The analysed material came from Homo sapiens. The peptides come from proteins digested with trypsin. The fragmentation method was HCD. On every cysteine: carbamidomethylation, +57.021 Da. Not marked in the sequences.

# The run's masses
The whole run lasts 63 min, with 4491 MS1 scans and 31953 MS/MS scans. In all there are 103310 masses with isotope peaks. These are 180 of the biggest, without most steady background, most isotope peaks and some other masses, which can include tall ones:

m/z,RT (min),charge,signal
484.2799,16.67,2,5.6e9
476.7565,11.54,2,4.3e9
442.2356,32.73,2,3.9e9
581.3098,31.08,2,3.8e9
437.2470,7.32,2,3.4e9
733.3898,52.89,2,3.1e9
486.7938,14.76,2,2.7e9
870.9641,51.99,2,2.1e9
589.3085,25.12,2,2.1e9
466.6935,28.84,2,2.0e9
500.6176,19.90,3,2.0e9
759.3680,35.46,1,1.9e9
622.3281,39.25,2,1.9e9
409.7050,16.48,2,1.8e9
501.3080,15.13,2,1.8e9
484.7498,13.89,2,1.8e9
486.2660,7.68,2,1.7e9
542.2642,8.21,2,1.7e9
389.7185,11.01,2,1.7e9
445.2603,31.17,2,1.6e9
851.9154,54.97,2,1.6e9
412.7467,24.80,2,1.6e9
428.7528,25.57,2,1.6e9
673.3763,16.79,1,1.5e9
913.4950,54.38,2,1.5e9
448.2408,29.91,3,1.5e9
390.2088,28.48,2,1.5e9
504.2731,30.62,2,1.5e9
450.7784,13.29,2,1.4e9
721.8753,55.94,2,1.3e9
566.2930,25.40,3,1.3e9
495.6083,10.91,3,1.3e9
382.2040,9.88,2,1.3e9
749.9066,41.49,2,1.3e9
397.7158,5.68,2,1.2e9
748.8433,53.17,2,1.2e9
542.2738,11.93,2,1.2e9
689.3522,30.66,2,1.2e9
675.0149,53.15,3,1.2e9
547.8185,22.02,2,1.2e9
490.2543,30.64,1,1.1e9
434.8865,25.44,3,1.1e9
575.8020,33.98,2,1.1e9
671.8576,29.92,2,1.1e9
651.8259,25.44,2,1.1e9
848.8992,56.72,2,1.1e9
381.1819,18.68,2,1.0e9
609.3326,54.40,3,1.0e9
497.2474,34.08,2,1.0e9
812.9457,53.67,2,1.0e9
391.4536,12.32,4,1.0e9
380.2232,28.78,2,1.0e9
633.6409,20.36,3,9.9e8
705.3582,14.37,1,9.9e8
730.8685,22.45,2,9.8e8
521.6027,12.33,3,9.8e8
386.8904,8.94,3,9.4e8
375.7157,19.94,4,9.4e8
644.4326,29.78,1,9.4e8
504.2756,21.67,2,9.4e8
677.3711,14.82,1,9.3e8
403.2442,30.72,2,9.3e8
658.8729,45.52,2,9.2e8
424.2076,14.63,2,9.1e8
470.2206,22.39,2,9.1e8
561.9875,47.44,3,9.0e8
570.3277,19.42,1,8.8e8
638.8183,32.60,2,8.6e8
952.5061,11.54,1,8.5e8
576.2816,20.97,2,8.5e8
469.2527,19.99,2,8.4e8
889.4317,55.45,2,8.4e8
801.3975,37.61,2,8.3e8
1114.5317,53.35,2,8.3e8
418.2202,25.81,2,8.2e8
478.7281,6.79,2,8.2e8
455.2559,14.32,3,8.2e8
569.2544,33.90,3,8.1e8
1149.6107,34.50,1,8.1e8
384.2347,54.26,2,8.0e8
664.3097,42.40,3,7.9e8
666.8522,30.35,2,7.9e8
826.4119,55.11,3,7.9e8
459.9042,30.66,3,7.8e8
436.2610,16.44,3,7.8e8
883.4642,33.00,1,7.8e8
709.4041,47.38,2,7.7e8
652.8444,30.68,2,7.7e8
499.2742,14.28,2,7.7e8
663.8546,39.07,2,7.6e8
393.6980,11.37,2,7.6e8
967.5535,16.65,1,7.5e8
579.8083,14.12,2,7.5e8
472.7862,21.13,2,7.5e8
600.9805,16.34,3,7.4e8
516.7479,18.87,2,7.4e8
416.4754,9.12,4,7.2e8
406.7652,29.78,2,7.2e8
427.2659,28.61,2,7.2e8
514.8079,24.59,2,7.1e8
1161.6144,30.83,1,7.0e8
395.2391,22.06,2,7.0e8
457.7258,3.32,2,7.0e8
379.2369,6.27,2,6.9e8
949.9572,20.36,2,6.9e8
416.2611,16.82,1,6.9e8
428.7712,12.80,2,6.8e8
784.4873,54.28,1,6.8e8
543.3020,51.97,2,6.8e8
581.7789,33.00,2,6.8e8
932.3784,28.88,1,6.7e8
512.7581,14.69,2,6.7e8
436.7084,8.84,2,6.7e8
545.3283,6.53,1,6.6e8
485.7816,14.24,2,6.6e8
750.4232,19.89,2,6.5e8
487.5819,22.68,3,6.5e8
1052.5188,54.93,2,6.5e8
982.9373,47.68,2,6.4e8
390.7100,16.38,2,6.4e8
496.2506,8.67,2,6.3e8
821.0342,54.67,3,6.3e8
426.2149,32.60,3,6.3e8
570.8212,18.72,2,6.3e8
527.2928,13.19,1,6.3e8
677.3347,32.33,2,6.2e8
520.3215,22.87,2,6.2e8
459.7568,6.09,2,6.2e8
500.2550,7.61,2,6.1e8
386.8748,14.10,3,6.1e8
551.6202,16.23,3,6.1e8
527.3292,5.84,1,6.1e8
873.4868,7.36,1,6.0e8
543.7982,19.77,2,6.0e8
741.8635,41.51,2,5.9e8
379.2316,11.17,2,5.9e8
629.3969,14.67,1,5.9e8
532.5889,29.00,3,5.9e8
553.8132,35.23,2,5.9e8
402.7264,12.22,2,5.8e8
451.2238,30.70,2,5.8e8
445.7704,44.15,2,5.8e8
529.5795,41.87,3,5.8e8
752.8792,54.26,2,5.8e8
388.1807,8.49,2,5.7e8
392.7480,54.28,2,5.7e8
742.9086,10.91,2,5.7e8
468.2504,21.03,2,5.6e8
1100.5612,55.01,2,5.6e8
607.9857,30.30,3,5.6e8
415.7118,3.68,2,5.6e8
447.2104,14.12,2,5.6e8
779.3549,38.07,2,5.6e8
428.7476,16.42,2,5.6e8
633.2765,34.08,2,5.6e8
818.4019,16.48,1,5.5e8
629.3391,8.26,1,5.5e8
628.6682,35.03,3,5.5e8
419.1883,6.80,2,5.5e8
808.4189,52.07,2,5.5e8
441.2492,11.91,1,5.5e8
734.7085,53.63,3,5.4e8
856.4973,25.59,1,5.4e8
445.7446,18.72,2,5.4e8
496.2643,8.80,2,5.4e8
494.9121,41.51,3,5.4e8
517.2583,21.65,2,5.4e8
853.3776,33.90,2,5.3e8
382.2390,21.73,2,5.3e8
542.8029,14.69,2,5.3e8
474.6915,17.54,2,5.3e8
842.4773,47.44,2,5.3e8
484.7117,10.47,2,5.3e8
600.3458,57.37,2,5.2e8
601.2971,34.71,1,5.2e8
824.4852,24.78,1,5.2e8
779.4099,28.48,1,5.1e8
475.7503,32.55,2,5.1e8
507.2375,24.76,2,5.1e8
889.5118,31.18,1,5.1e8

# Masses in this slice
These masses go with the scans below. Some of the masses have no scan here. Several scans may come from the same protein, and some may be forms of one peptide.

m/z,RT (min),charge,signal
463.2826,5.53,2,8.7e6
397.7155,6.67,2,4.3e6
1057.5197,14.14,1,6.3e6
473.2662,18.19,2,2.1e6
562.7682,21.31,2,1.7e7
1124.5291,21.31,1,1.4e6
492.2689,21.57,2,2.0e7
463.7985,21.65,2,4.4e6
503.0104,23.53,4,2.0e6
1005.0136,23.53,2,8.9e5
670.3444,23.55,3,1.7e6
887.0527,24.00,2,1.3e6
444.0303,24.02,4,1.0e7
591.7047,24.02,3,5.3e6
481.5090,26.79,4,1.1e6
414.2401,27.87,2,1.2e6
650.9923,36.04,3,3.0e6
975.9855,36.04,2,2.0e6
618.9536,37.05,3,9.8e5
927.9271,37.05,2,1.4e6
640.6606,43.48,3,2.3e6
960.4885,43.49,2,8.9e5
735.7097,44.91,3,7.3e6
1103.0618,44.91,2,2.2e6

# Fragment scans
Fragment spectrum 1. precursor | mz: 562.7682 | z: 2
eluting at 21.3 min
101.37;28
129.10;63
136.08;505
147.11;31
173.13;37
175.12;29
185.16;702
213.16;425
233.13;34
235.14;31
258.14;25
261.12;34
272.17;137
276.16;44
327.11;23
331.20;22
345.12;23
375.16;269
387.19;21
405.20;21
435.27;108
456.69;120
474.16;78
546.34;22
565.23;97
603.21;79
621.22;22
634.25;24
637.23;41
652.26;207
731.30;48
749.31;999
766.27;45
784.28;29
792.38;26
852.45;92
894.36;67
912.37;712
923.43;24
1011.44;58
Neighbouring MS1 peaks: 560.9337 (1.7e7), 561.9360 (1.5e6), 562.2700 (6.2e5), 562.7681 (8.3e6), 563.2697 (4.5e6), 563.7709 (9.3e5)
Best match: LVYPSCEEK
ID confidence: 0.99
Peaks accounted for: 129.10 (y1-H2O), 136.08 (imm Y), 147.11 (y1), 185.16 (a2), 213.16 (b2), 233.13 (internal YP-CO), 258.14 (y2-H2O), 261.12 (internal YP), 276.16 (y2), 327.11 (internal PSC-H2O), 345.12 (internal PSC), 375.16 (y6++), 387.19 (y3-H2O), 405.20 (y3), 456.69 (y7++), 474.16 (internal PSCE), 565.23 (y4), 603.21 (internal PSCEE), 634.25 (y5-H2O), 652.26 (y5), 731.30 (y6-H2O), 749.31 (y6), 894.36 (y7-H2O), 912.37 (y7), 1011.44 (y8)

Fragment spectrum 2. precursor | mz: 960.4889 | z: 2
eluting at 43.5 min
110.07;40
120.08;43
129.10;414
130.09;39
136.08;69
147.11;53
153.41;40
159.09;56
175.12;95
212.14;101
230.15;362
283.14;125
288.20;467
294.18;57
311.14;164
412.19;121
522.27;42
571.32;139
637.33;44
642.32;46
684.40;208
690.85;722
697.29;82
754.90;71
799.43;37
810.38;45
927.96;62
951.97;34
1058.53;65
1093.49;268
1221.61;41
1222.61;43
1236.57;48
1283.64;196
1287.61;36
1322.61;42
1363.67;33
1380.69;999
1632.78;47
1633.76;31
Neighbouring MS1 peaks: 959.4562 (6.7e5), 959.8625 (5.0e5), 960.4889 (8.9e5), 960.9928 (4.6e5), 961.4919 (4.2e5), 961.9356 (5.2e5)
Best match: FYTKPPQCVDIPADLR
ID confidence: 0.99
Peaks accounted for: 120.08 (imm F), 136.08 (imm Y), 175.12 (y1), 212.14 (internal TK-H2O), 230.15 (internal TK), 283.14 (a2), 288.20 (y2), 311.14 (b2), 412.19 (b3), 522.27 (b4-H2O), 571.32 (y5), 637.33 (b5), 642.32 (y11++), 684.40 (y6), 690.85 (y12++), 697.29 (internal PPQCVD), 754.90 (y13++), 799.43 (y7), 951.97 (precursor-NH3++), 1058.53 (y9), 1236.57 (b10), 1283.64 (y11), 1363.67 (y12-NH3), 1380.69 (y12), 1632.78 (b14)

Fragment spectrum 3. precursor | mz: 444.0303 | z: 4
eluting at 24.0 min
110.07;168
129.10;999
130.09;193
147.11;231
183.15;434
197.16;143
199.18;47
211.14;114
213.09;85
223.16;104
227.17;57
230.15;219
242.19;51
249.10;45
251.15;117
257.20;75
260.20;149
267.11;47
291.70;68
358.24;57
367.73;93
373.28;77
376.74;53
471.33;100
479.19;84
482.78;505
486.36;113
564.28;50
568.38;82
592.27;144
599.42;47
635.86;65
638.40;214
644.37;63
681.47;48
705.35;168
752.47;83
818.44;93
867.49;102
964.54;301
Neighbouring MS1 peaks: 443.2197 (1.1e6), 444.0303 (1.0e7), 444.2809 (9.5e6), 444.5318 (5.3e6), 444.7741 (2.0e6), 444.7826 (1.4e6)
Best match: KITKKPIPDEHLILK
ID confidence: 0.99
Peaks accounted for: 110.07 (imm H), 129.10 (y1-H2O), 130.09 (y1-NH3), 147.11 (y1), 183.15 (internal PI-CO), 199.18 (internal LI-CO), 211.14 (internal PI), 213.09 (internal PD), 223.16 (internal HL-CO), 227.17 (internal LI), 230.15 (internal TK), 242.19 (b2), 249.10 (internal EH-H2O), 251.15 (internal HL), 257.20 (internal KK), 260.20 (y2), 267.11 (internal EH), 291.70 (b5-NH3++), 358.24 (internal TKK), 367.73 (y6-H2O++), 373.28 (y3), 376.74 (y6++), 471.33 (b4), 479.19 (internal PDEH), 482.78 (y8++), 486.36 (y4), 592.27 (internal PDEHL), 599.42 (b5), 635.86 (b11-NH3++), 644.37 (b11++), 705.35 (internal PDEHLI), 752.47 (y6), 867.49 (y7), 964.54 (y8)

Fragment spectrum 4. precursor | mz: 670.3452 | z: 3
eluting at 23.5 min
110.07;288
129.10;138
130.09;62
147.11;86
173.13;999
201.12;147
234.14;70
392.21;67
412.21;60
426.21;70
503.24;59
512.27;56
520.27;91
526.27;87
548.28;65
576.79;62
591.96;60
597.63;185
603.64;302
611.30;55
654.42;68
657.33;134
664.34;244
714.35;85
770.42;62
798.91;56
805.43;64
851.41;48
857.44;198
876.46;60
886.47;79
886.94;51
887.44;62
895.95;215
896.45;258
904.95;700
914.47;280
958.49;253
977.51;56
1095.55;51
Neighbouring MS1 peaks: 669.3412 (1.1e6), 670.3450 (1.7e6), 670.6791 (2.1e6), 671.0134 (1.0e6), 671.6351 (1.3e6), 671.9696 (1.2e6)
Best match: SLPDRTPFHTSLHQGTSK
ID confidence: 0.99
Peaks accounted for: 110.07 (imm H), 129.10 (y1-H2O), 130.09 (y1-NH3), 147.11 (y1), 173.13 (a2), 201.12 (b2), 234.14 (y2), 392.21 (y4), 503.24 (y5-NH3), 520.27 (y5), 526.27 (b9++), 548.28 (y10++), 576.79 (b10++), 603.64 (y16+++), 611.30 (b11-H2O++), 657.33 (y6), 664.34 (precursor-H2O+++), 714.35 (internal PDRTPF), 770.42 (y7), 798.91 (y14++), 857.44 (y8), 886.47 (a8), 895.95 (y16-H2O++), 896.45 (y16-H2O++ M+1), 904.95 (y16++), 914.47 (b8), 958.49 (y9), 1095.55 (y10)

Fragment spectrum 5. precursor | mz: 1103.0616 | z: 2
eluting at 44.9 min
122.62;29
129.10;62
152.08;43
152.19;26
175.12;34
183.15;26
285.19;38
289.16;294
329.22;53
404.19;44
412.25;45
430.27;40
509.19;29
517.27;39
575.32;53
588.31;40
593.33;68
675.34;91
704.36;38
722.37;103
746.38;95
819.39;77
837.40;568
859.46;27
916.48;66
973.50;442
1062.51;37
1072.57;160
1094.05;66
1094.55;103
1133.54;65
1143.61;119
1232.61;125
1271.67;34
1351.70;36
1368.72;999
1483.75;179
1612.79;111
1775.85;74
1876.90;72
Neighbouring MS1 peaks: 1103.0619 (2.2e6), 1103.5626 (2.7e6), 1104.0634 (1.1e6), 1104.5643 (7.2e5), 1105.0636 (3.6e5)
Best match: KTVTYEDPQAVGGLASALDNR
ID confidence: 0.99
Peaks accounted for: 175.12 (y1), 289.16 (y2), 329.22 (b3), 404.19 (y3), 412.25 (b4-H2O), 430.27 (b4), 509.19 (internal TYED), 517.27 (y4), 575.32 (b5-H2O), 588.31 (y5), 593.33 (b5), 675.34 (y6), 704.36 (b6-H2O), 722.37 (b6), 746.38 (y7), 819.39 (b7-H2O), 837.40 (b7), 859.46 (y8), 916.48 (y9), 973.50 (y10), 1062.51 (b9), 1072.57 (y11), 1094.05 (precursor-H2O++), 1094.55 (precursor-NH3++), 1133.54 (b10), 1143.61 (y12), 1232.61 (b11), 1271.67 (y13), 1351.70 (y14-NH3), 1368.72 (y14), 1483.75 (y15), 1612.79 (y16), 1775.85 (y17), 1876.90 (y18)

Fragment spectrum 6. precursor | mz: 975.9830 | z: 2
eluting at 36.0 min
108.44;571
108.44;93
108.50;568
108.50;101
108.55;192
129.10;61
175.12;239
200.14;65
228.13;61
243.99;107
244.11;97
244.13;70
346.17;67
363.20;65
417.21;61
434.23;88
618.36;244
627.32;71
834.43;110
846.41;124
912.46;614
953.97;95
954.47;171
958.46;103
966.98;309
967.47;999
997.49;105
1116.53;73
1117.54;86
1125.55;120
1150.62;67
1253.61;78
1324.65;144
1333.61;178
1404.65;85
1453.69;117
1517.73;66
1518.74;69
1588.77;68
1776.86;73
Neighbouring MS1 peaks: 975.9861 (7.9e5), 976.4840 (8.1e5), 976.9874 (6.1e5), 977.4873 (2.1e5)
Best match: NLNREAQQYSEALASTR
ID confidence: 0.99
Peaks accounted for: 175.12 (y1), 200.14 (a2), 228.13 (b2), 346.17 (y3-NH3), 363.20 (y3), 417.21 (y4-NH3), 434.23 (y4), 618.36 (y6), 627.32 (b5), 834.43 (y8), 954.47 (b8), 966.98 (precursor-H2O++), 967.47 (precursor-NH3++), 997.49 (y9), 1117.54 (b9), 1125.55 (y10), 1253.61 (y11), 1324.65 (y12), 1333.61 (b11), 1404.65 (b12), 1453.69 (y13), 1517.73 (b13), 1518.74 (b13 M+1), 1588.77 (b14), 1776.86 (b16)

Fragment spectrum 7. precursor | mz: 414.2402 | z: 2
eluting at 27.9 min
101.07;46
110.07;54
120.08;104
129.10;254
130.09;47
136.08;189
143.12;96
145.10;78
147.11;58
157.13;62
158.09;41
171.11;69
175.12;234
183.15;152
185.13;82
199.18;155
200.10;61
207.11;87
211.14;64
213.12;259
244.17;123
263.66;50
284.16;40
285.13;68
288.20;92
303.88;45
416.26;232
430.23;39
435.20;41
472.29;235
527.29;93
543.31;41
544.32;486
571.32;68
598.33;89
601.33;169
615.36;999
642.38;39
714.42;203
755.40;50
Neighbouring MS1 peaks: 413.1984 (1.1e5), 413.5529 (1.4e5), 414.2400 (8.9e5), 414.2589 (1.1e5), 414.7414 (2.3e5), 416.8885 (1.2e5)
Best match: (+42.01)-AVAQQLR
ID confidence: 0.99
Peaks accounted for: 101.07 (imm Q), 143.12 (internal VA-CO), 158.09 (y1-NH3), 171.11 (internal VA), 175.12 (y1), 185.13 (a2), 200.10 (internal AQ), 213.12 (b2), 284.16 (b3), 288.20 (y2), 416.26 (y3), 527.29 (y4-NH3), 544.32 (y4), 598.33 (y5-NH3), 615.36 (y5), 714.42 (y6)

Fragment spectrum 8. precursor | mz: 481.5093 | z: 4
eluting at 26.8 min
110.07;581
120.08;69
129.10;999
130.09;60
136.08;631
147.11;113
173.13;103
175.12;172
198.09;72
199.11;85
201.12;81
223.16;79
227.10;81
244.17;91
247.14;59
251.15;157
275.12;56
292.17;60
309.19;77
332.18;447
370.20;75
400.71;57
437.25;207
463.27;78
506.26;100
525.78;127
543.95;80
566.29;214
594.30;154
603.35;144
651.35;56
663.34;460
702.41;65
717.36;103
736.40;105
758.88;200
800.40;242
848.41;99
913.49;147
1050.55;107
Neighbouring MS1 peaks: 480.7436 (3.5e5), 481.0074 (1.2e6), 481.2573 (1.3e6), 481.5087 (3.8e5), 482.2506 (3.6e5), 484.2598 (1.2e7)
Best match: YKLSEIHHLHPEYVR selected as M+2
ID confidence: 0.99
Peaks accounted for: 110.07 (imm H), 136.08 (imm Y), 173.13 (internal LS-CO), 175.12 (y1), 199.11 (internal PE-CO), 201.12 (internal LS), 223.16 (internal IH-CO), 227.10 (internal PE), 251.15 (internal IH), 275.12 (internal HH), 292.17 (b2), 332.18 (y5++), 400.71 (y6++), 437.25 (y3), 506.26 (y12+++), 525.78 (y8++), 543.95 (y13+++), 566.29 (y4), 594.30 (y9++), 663.34 (y5), 758.88 (y12++), 800.40 (y6), 913.49 (y7), 1050.55 (y8)

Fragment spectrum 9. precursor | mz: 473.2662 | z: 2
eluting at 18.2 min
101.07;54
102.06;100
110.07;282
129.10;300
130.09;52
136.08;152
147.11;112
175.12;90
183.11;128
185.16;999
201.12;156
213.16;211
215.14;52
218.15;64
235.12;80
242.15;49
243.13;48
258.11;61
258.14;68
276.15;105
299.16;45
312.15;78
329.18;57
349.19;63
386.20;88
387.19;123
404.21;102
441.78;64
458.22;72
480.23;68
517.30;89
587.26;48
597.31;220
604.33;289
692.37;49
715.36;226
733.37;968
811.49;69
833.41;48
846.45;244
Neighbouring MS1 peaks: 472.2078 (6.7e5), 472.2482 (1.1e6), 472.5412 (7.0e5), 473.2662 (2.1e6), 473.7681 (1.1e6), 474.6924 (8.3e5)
Best match: VIESLQEK
ID confidence: 0.99
Peaks accounted for: 101.07 (imm Q), 102.06 (imm E), 129.10 (y1-H2O), 130.09 (y1-NH3), 147.11 (y1), 183.11 (internal SL-H2O), 185.16 (a2), 201.12 (internal SL), 213.16 (b2), 215.14 (internal IE-CO), 242.15 (internal LQ), 243.13 (internal IE), 258.11 (internal QE), 258.14 (y2-H2O), 276.15 (y2), 329.18 (internal SLQ), 386.20 (y3-H2O), 387.19 (y3-NH3), 404.21 (y3), 458.22 (internal ESLQ), 517.30 (y4), 604.33 (y5), 715.36 (y6-H2O), 733.37 (y6), 846.45 (y7)

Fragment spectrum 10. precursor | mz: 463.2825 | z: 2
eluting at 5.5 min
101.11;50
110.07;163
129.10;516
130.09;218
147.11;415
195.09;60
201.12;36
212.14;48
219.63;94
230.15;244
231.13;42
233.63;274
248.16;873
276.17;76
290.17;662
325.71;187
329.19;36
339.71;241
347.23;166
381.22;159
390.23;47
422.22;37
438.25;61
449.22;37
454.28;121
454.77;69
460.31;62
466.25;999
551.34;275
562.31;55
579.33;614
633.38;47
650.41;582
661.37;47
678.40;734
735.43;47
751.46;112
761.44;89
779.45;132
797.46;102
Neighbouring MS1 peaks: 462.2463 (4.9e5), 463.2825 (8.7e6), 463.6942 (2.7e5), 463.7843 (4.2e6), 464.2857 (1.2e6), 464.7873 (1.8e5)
Best match: RATHLVTK
ID confidence: 0.99
Peaks accounted for: 101.11 (imm K), 110.07 (imm H), 129.10 (y1-H2O), 130.09 (y1-NH3), 147.11 (y1), 201.12 (internal VT), 230.15 (y2-H2O), 231.13 (y2-NH3), 233.63 (b4++), 248.16 (y2), 290.17 (b5++), 329.19 (b3), 339.71 (b6++), 347.23 (y3), 381.22 (b7-H2O++), 390.23 (b7++), 438.25 (a4), 449.22 (b4-NH3), 454.28 (precursor-H2O++), 454.77 (precursor-NH3++), 460.31 (y4), 466.25 (b4), 551.34 (a5), 562.31 (b5-NH3), 579.33 (b5), 650.41 (a6), 661.37 (b6-NH3), 678.40 (b6), 751.46 (a7), 761.44 (b7-H2O), 779.45 (b7)

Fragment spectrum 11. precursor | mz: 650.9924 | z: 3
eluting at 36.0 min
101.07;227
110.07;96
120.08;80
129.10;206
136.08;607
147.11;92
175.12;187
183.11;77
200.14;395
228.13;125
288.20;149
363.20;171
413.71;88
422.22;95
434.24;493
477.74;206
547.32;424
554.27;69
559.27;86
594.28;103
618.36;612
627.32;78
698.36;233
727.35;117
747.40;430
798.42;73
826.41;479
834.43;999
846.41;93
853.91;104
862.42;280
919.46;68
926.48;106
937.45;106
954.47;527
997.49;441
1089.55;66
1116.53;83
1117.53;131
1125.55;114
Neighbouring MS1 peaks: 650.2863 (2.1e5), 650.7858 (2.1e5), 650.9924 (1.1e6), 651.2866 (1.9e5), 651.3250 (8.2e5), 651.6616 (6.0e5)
The same neutral mass as scan 6, at another charge and at about the same time. The peaks in common include scan 6's b9, y1, y3, y4, y6, y8, y9 and y10.
Best match: NLNREAQQYSEALASTR
ID confidence: 0.99
Peaks accounted for: 101.07 (imm Q), 136.08 (imm Y), 175.12 (y1), 200.14 (a2), 228.13 (b2), 363.20 (y3), 413.71 (b7++), 434.24 (y4), 477.74 (b8++), 547.32 (y5), 554.27 (y10-H2O++), 559.27 (b9++), 618.36 (y6), 627.32 (b5), 698.36 (b6), 727.35 (y13++), 747.40 (y7), 798.42 (a7), 826.41 (b7), 834.43 (y8), 853.91 (y15-NH3++), 862.42 (y15++), 926.48 (a8), 937.45 (b8-NH3), 954.47 (b8), 997.49 (y9), 1117.53 (b9), 1125.55 (y10)

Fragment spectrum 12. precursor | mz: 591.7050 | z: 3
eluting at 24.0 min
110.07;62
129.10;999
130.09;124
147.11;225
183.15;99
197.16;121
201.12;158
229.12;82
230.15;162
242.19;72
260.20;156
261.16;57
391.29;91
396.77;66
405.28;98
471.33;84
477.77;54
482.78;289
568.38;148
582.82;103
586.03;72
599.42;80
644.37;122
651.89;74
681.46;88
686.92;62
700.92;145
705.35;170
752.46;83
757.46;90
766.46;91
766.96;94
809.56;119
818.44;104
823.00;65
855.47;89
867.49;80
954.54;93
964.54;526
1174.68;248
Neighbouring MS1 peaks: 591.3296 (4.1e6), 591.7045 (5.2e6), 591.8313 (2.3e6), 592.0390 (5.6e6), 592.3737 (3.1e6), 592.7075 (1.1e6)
Same neutral mass as scan 3, in a different charge state and at about the same time. Shared peaks include that scan's b5, b11++, y1, y2, y6, y7, y8 and y8++.
Best match: KITKKPIPDEHLILK
ID confidence: 0.99
Peaks accounted for: 110.07 (imm H), 129.10 (y1-H2O), 130.09 (y1-NH3), 147.11 (y1), 230.15 (internal TK), 242.19 (b2), 260.20 (y2), 396.77 (b7-NH3++), 405.28 (b7++), 471.33 (b4), 482.78 (y8++), 586.03 (precursor-NH3+++), 599.42 (b5), 644.37 (b11++), 651.89 (y11++), 700.92 (b12++), 705.35 (internal PDEHLI), 752.46 (y6), 757.46 (b13++), 766.46 (y13++), 766.96 (y13++ M+1), 809.56 (b7), 823.00 (y14++), 867.49 (y7), 964.54 (y8), 1174.68 (y10)

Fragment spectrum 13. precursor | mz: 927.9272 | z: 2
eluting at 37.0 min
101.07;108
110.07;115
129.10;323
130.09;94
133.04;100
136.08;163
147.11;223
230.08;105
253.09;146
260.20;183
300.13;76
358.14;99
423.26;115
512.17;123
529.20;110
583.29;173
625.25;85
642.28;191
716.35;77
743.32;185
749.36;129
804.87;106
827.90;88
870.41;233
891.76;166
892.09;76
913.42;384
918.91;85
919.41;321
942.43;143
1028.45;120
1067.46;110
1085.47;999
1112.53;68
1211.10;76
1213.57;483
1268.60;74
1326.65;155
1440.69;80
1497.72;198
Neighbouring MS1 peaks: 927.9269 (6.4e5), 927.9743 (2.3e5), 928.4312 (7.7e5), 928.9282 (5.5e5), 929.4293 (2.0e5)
Best match: DNQGNLKGDGLCCYLK
ID confidence: 0.99
Peaks accounted for: 101.07 (imm Q), 129.10 (y1-H2O), 130.09 (y1-NH3), 133.04 (imm C(cam)), 136.08 (imm Y), 147.11 (y1), 230.08 (b2), 260.20 (y2), 300.13 (internal NQG), 358.14 (b3), 423.26 (y3), 512.17 (b5-NH3), 529.20 (b5), 583.29 (y4), 625.25 (b6-NH3), 642.28 (b6), 743.32 (y5), 749.36 (y13++), 804.87 (y14-NH3++), 870.41 (y15++), 913.42 (y7), 918.91 (precursor-H2O++), 919.41 (precursor-NH3++), 942.43 (b9), 1028.45 (y8), 1067.46 (y9-H2O), 1085.47 (y9), 1112.53 (b11), 1213.57 (y10), 1326.65 (y11), 1440.69 (y12), 1497.72 (y13)

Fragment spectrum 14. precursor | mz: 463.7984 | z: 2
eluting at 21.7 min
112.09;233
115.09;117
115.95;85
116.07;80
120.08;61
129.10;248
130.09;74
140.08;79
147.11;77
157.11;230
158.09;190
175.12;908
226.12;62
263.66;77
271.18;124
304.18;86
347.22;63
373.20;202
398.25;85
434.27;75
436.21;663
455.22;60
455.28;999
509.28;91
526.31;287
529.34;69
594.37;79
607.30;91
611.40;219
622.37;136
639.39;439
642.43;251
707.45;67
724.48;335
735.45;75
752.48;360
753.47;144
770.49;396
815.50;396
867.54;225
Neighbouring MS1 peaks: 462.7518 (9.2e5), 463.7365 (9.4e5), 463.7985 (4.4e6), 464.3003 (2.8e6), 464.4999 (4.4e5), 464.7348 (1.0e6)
Best match: RQLQLLR
ID confidence: 0.50
Next best: RQIQLIR (confidence 0.50)
Leucine and isoleucine cannot be told apart here.
Peaks accounted for under the best match: 112.09 (imm R-NH3), 157.11 (y1-H2O), 158.09 (y1-NH3), 175.12 (y1), 263.66 (b4++), 271.18 (y2-NH3), 398.25 (b3), 455.28 (precursor-NH3++), 509.28 (b4-NH3), 526.31 (b4), 529.34 (y4), 611.40 (a5), 622.37 (b5-NH3), 639.39 (b5), 642.43 (y5), 724.48 (a6), 735.45 (b6-NH3), 752.48 (b6), 770.49 (y6)

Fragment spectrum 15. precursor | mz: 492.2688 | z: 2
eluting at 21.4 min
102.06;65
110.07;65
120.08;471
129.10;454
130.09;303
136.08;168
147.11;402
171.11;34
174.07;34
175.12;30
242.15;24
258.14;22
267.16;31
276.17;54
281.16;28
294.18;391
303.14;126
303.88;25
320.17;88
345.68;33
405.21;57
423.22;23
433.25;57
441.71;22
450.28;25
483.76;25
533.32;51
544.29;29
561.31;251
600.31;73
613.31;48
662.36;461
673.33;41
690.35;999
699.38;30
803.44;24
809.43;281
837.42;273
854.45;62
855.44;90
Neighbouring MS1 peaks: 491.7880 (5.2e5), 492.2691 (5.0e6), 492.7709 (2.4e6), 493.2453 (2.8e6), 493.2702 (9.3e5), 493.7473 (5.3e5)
Best match: YQLREFK
ID confidence: 0.50
Next best: YRIQEFK (confidence 0.15); KEFERFK (confidence 0.05)
Another sequence also explains some of the peaks.
Peaks accounted for under the best match: 102.06 (imm E), 120.08 (imm F), 129.10 (y1-H2O), 130.09 (y1-NH3), 136.08 (imm Y), 147.11 (y1), 242.15 (internal QL), 276.17 (y2-H2O), 281.16 (b4++), 294.18 (y2), 345.68 (b5++), 405.21 (b3), 423.22 (y3), 483.76 (precursor-NH3++), 533.32 (a4), 544.29 (b4-NH3), 561.31 (b4), 662.36 (a5), 673.33 (b5-NH3), 690.35 (b5), 803.44 (y6-NH3), 809.43 (a6), 837.42 (b6)

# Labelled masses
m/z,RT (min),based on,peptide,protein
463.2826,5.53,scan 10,RATHLVTK,SIK3
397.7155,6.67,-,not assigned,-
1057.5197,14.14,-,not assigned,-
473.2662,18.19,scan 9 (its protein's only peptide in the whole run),VIESLQEK,JCAD (rests on one peptide)
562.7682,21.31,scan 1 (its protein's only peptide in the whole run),LVYPSCEEK,CFHR2 (rests on one peptide)
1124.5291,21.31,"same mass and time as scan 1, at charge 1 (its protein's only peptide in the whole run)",LVYPSCEEK,CFHR2 (rests on one peptide)
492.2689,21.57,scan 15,YQLREFK (uncertain),-
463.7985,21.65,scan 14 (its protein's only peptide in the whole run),RQLQLLR (I or L uncertain),SDHAF1 (or a close relative) (rests on one peptide)
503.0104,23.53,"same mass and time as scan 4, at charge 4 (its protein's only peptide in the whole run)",SLPDRTPFHTSLHQGTSK,DMTN (rests on one peptide)
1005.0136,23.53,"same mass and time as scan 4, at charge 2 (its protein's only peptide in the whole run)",SLPDRTPFHTSLHQGTSK,DMTN (rests on one peptide)
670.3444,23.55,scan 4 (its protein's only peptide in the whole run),SLPDRTPFHTSLHQGTSK,DMTN (rests on one peptide)
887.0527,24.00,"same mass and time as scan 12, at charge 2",KITKKPIPDEHLILK,SEC31A
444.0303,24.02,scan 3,KITKKPIPDEHLILK,SEC31A
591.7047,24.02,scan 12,KITKKPIPDEHLILK,SEC31A
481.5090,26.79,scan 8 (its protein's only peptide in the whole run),YKLSEIHHLHPEYVR selected as M+2,ZC3HAV1 (rests on one peptide)
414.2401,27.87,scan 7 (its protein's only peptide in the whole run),(+42.01)-AVAQQLR,NCF4 (rests on one peptide)
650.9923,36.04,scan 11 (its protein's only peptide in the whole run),NLNREAQQYSEALASTR,GLIPR2 (rests on one peptide)
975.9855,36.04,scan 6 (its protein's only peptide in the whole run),NLNREAQQYSEALASTR,GLIPR2 (rests on one peptide)
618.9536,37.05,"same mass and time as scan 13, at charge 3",DNQGNLKGDGLCCYLK,HTATSF1
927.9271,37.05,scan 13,DNQGNLKGDGLCCYLK,HTATSF1
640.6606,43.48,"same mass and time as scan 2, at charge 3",FYTKPPQCVDIPADLR,SFRP1
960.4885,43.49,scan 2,FYTKPPQCVDIPADLR,SFRP1
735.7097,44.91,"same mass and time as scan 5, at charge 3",KTVTYEDPQAVGGLASALDNR,TOM1L2
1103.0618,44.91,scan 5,KTVTYEDPQAVGGLASALDNR,TOM1L2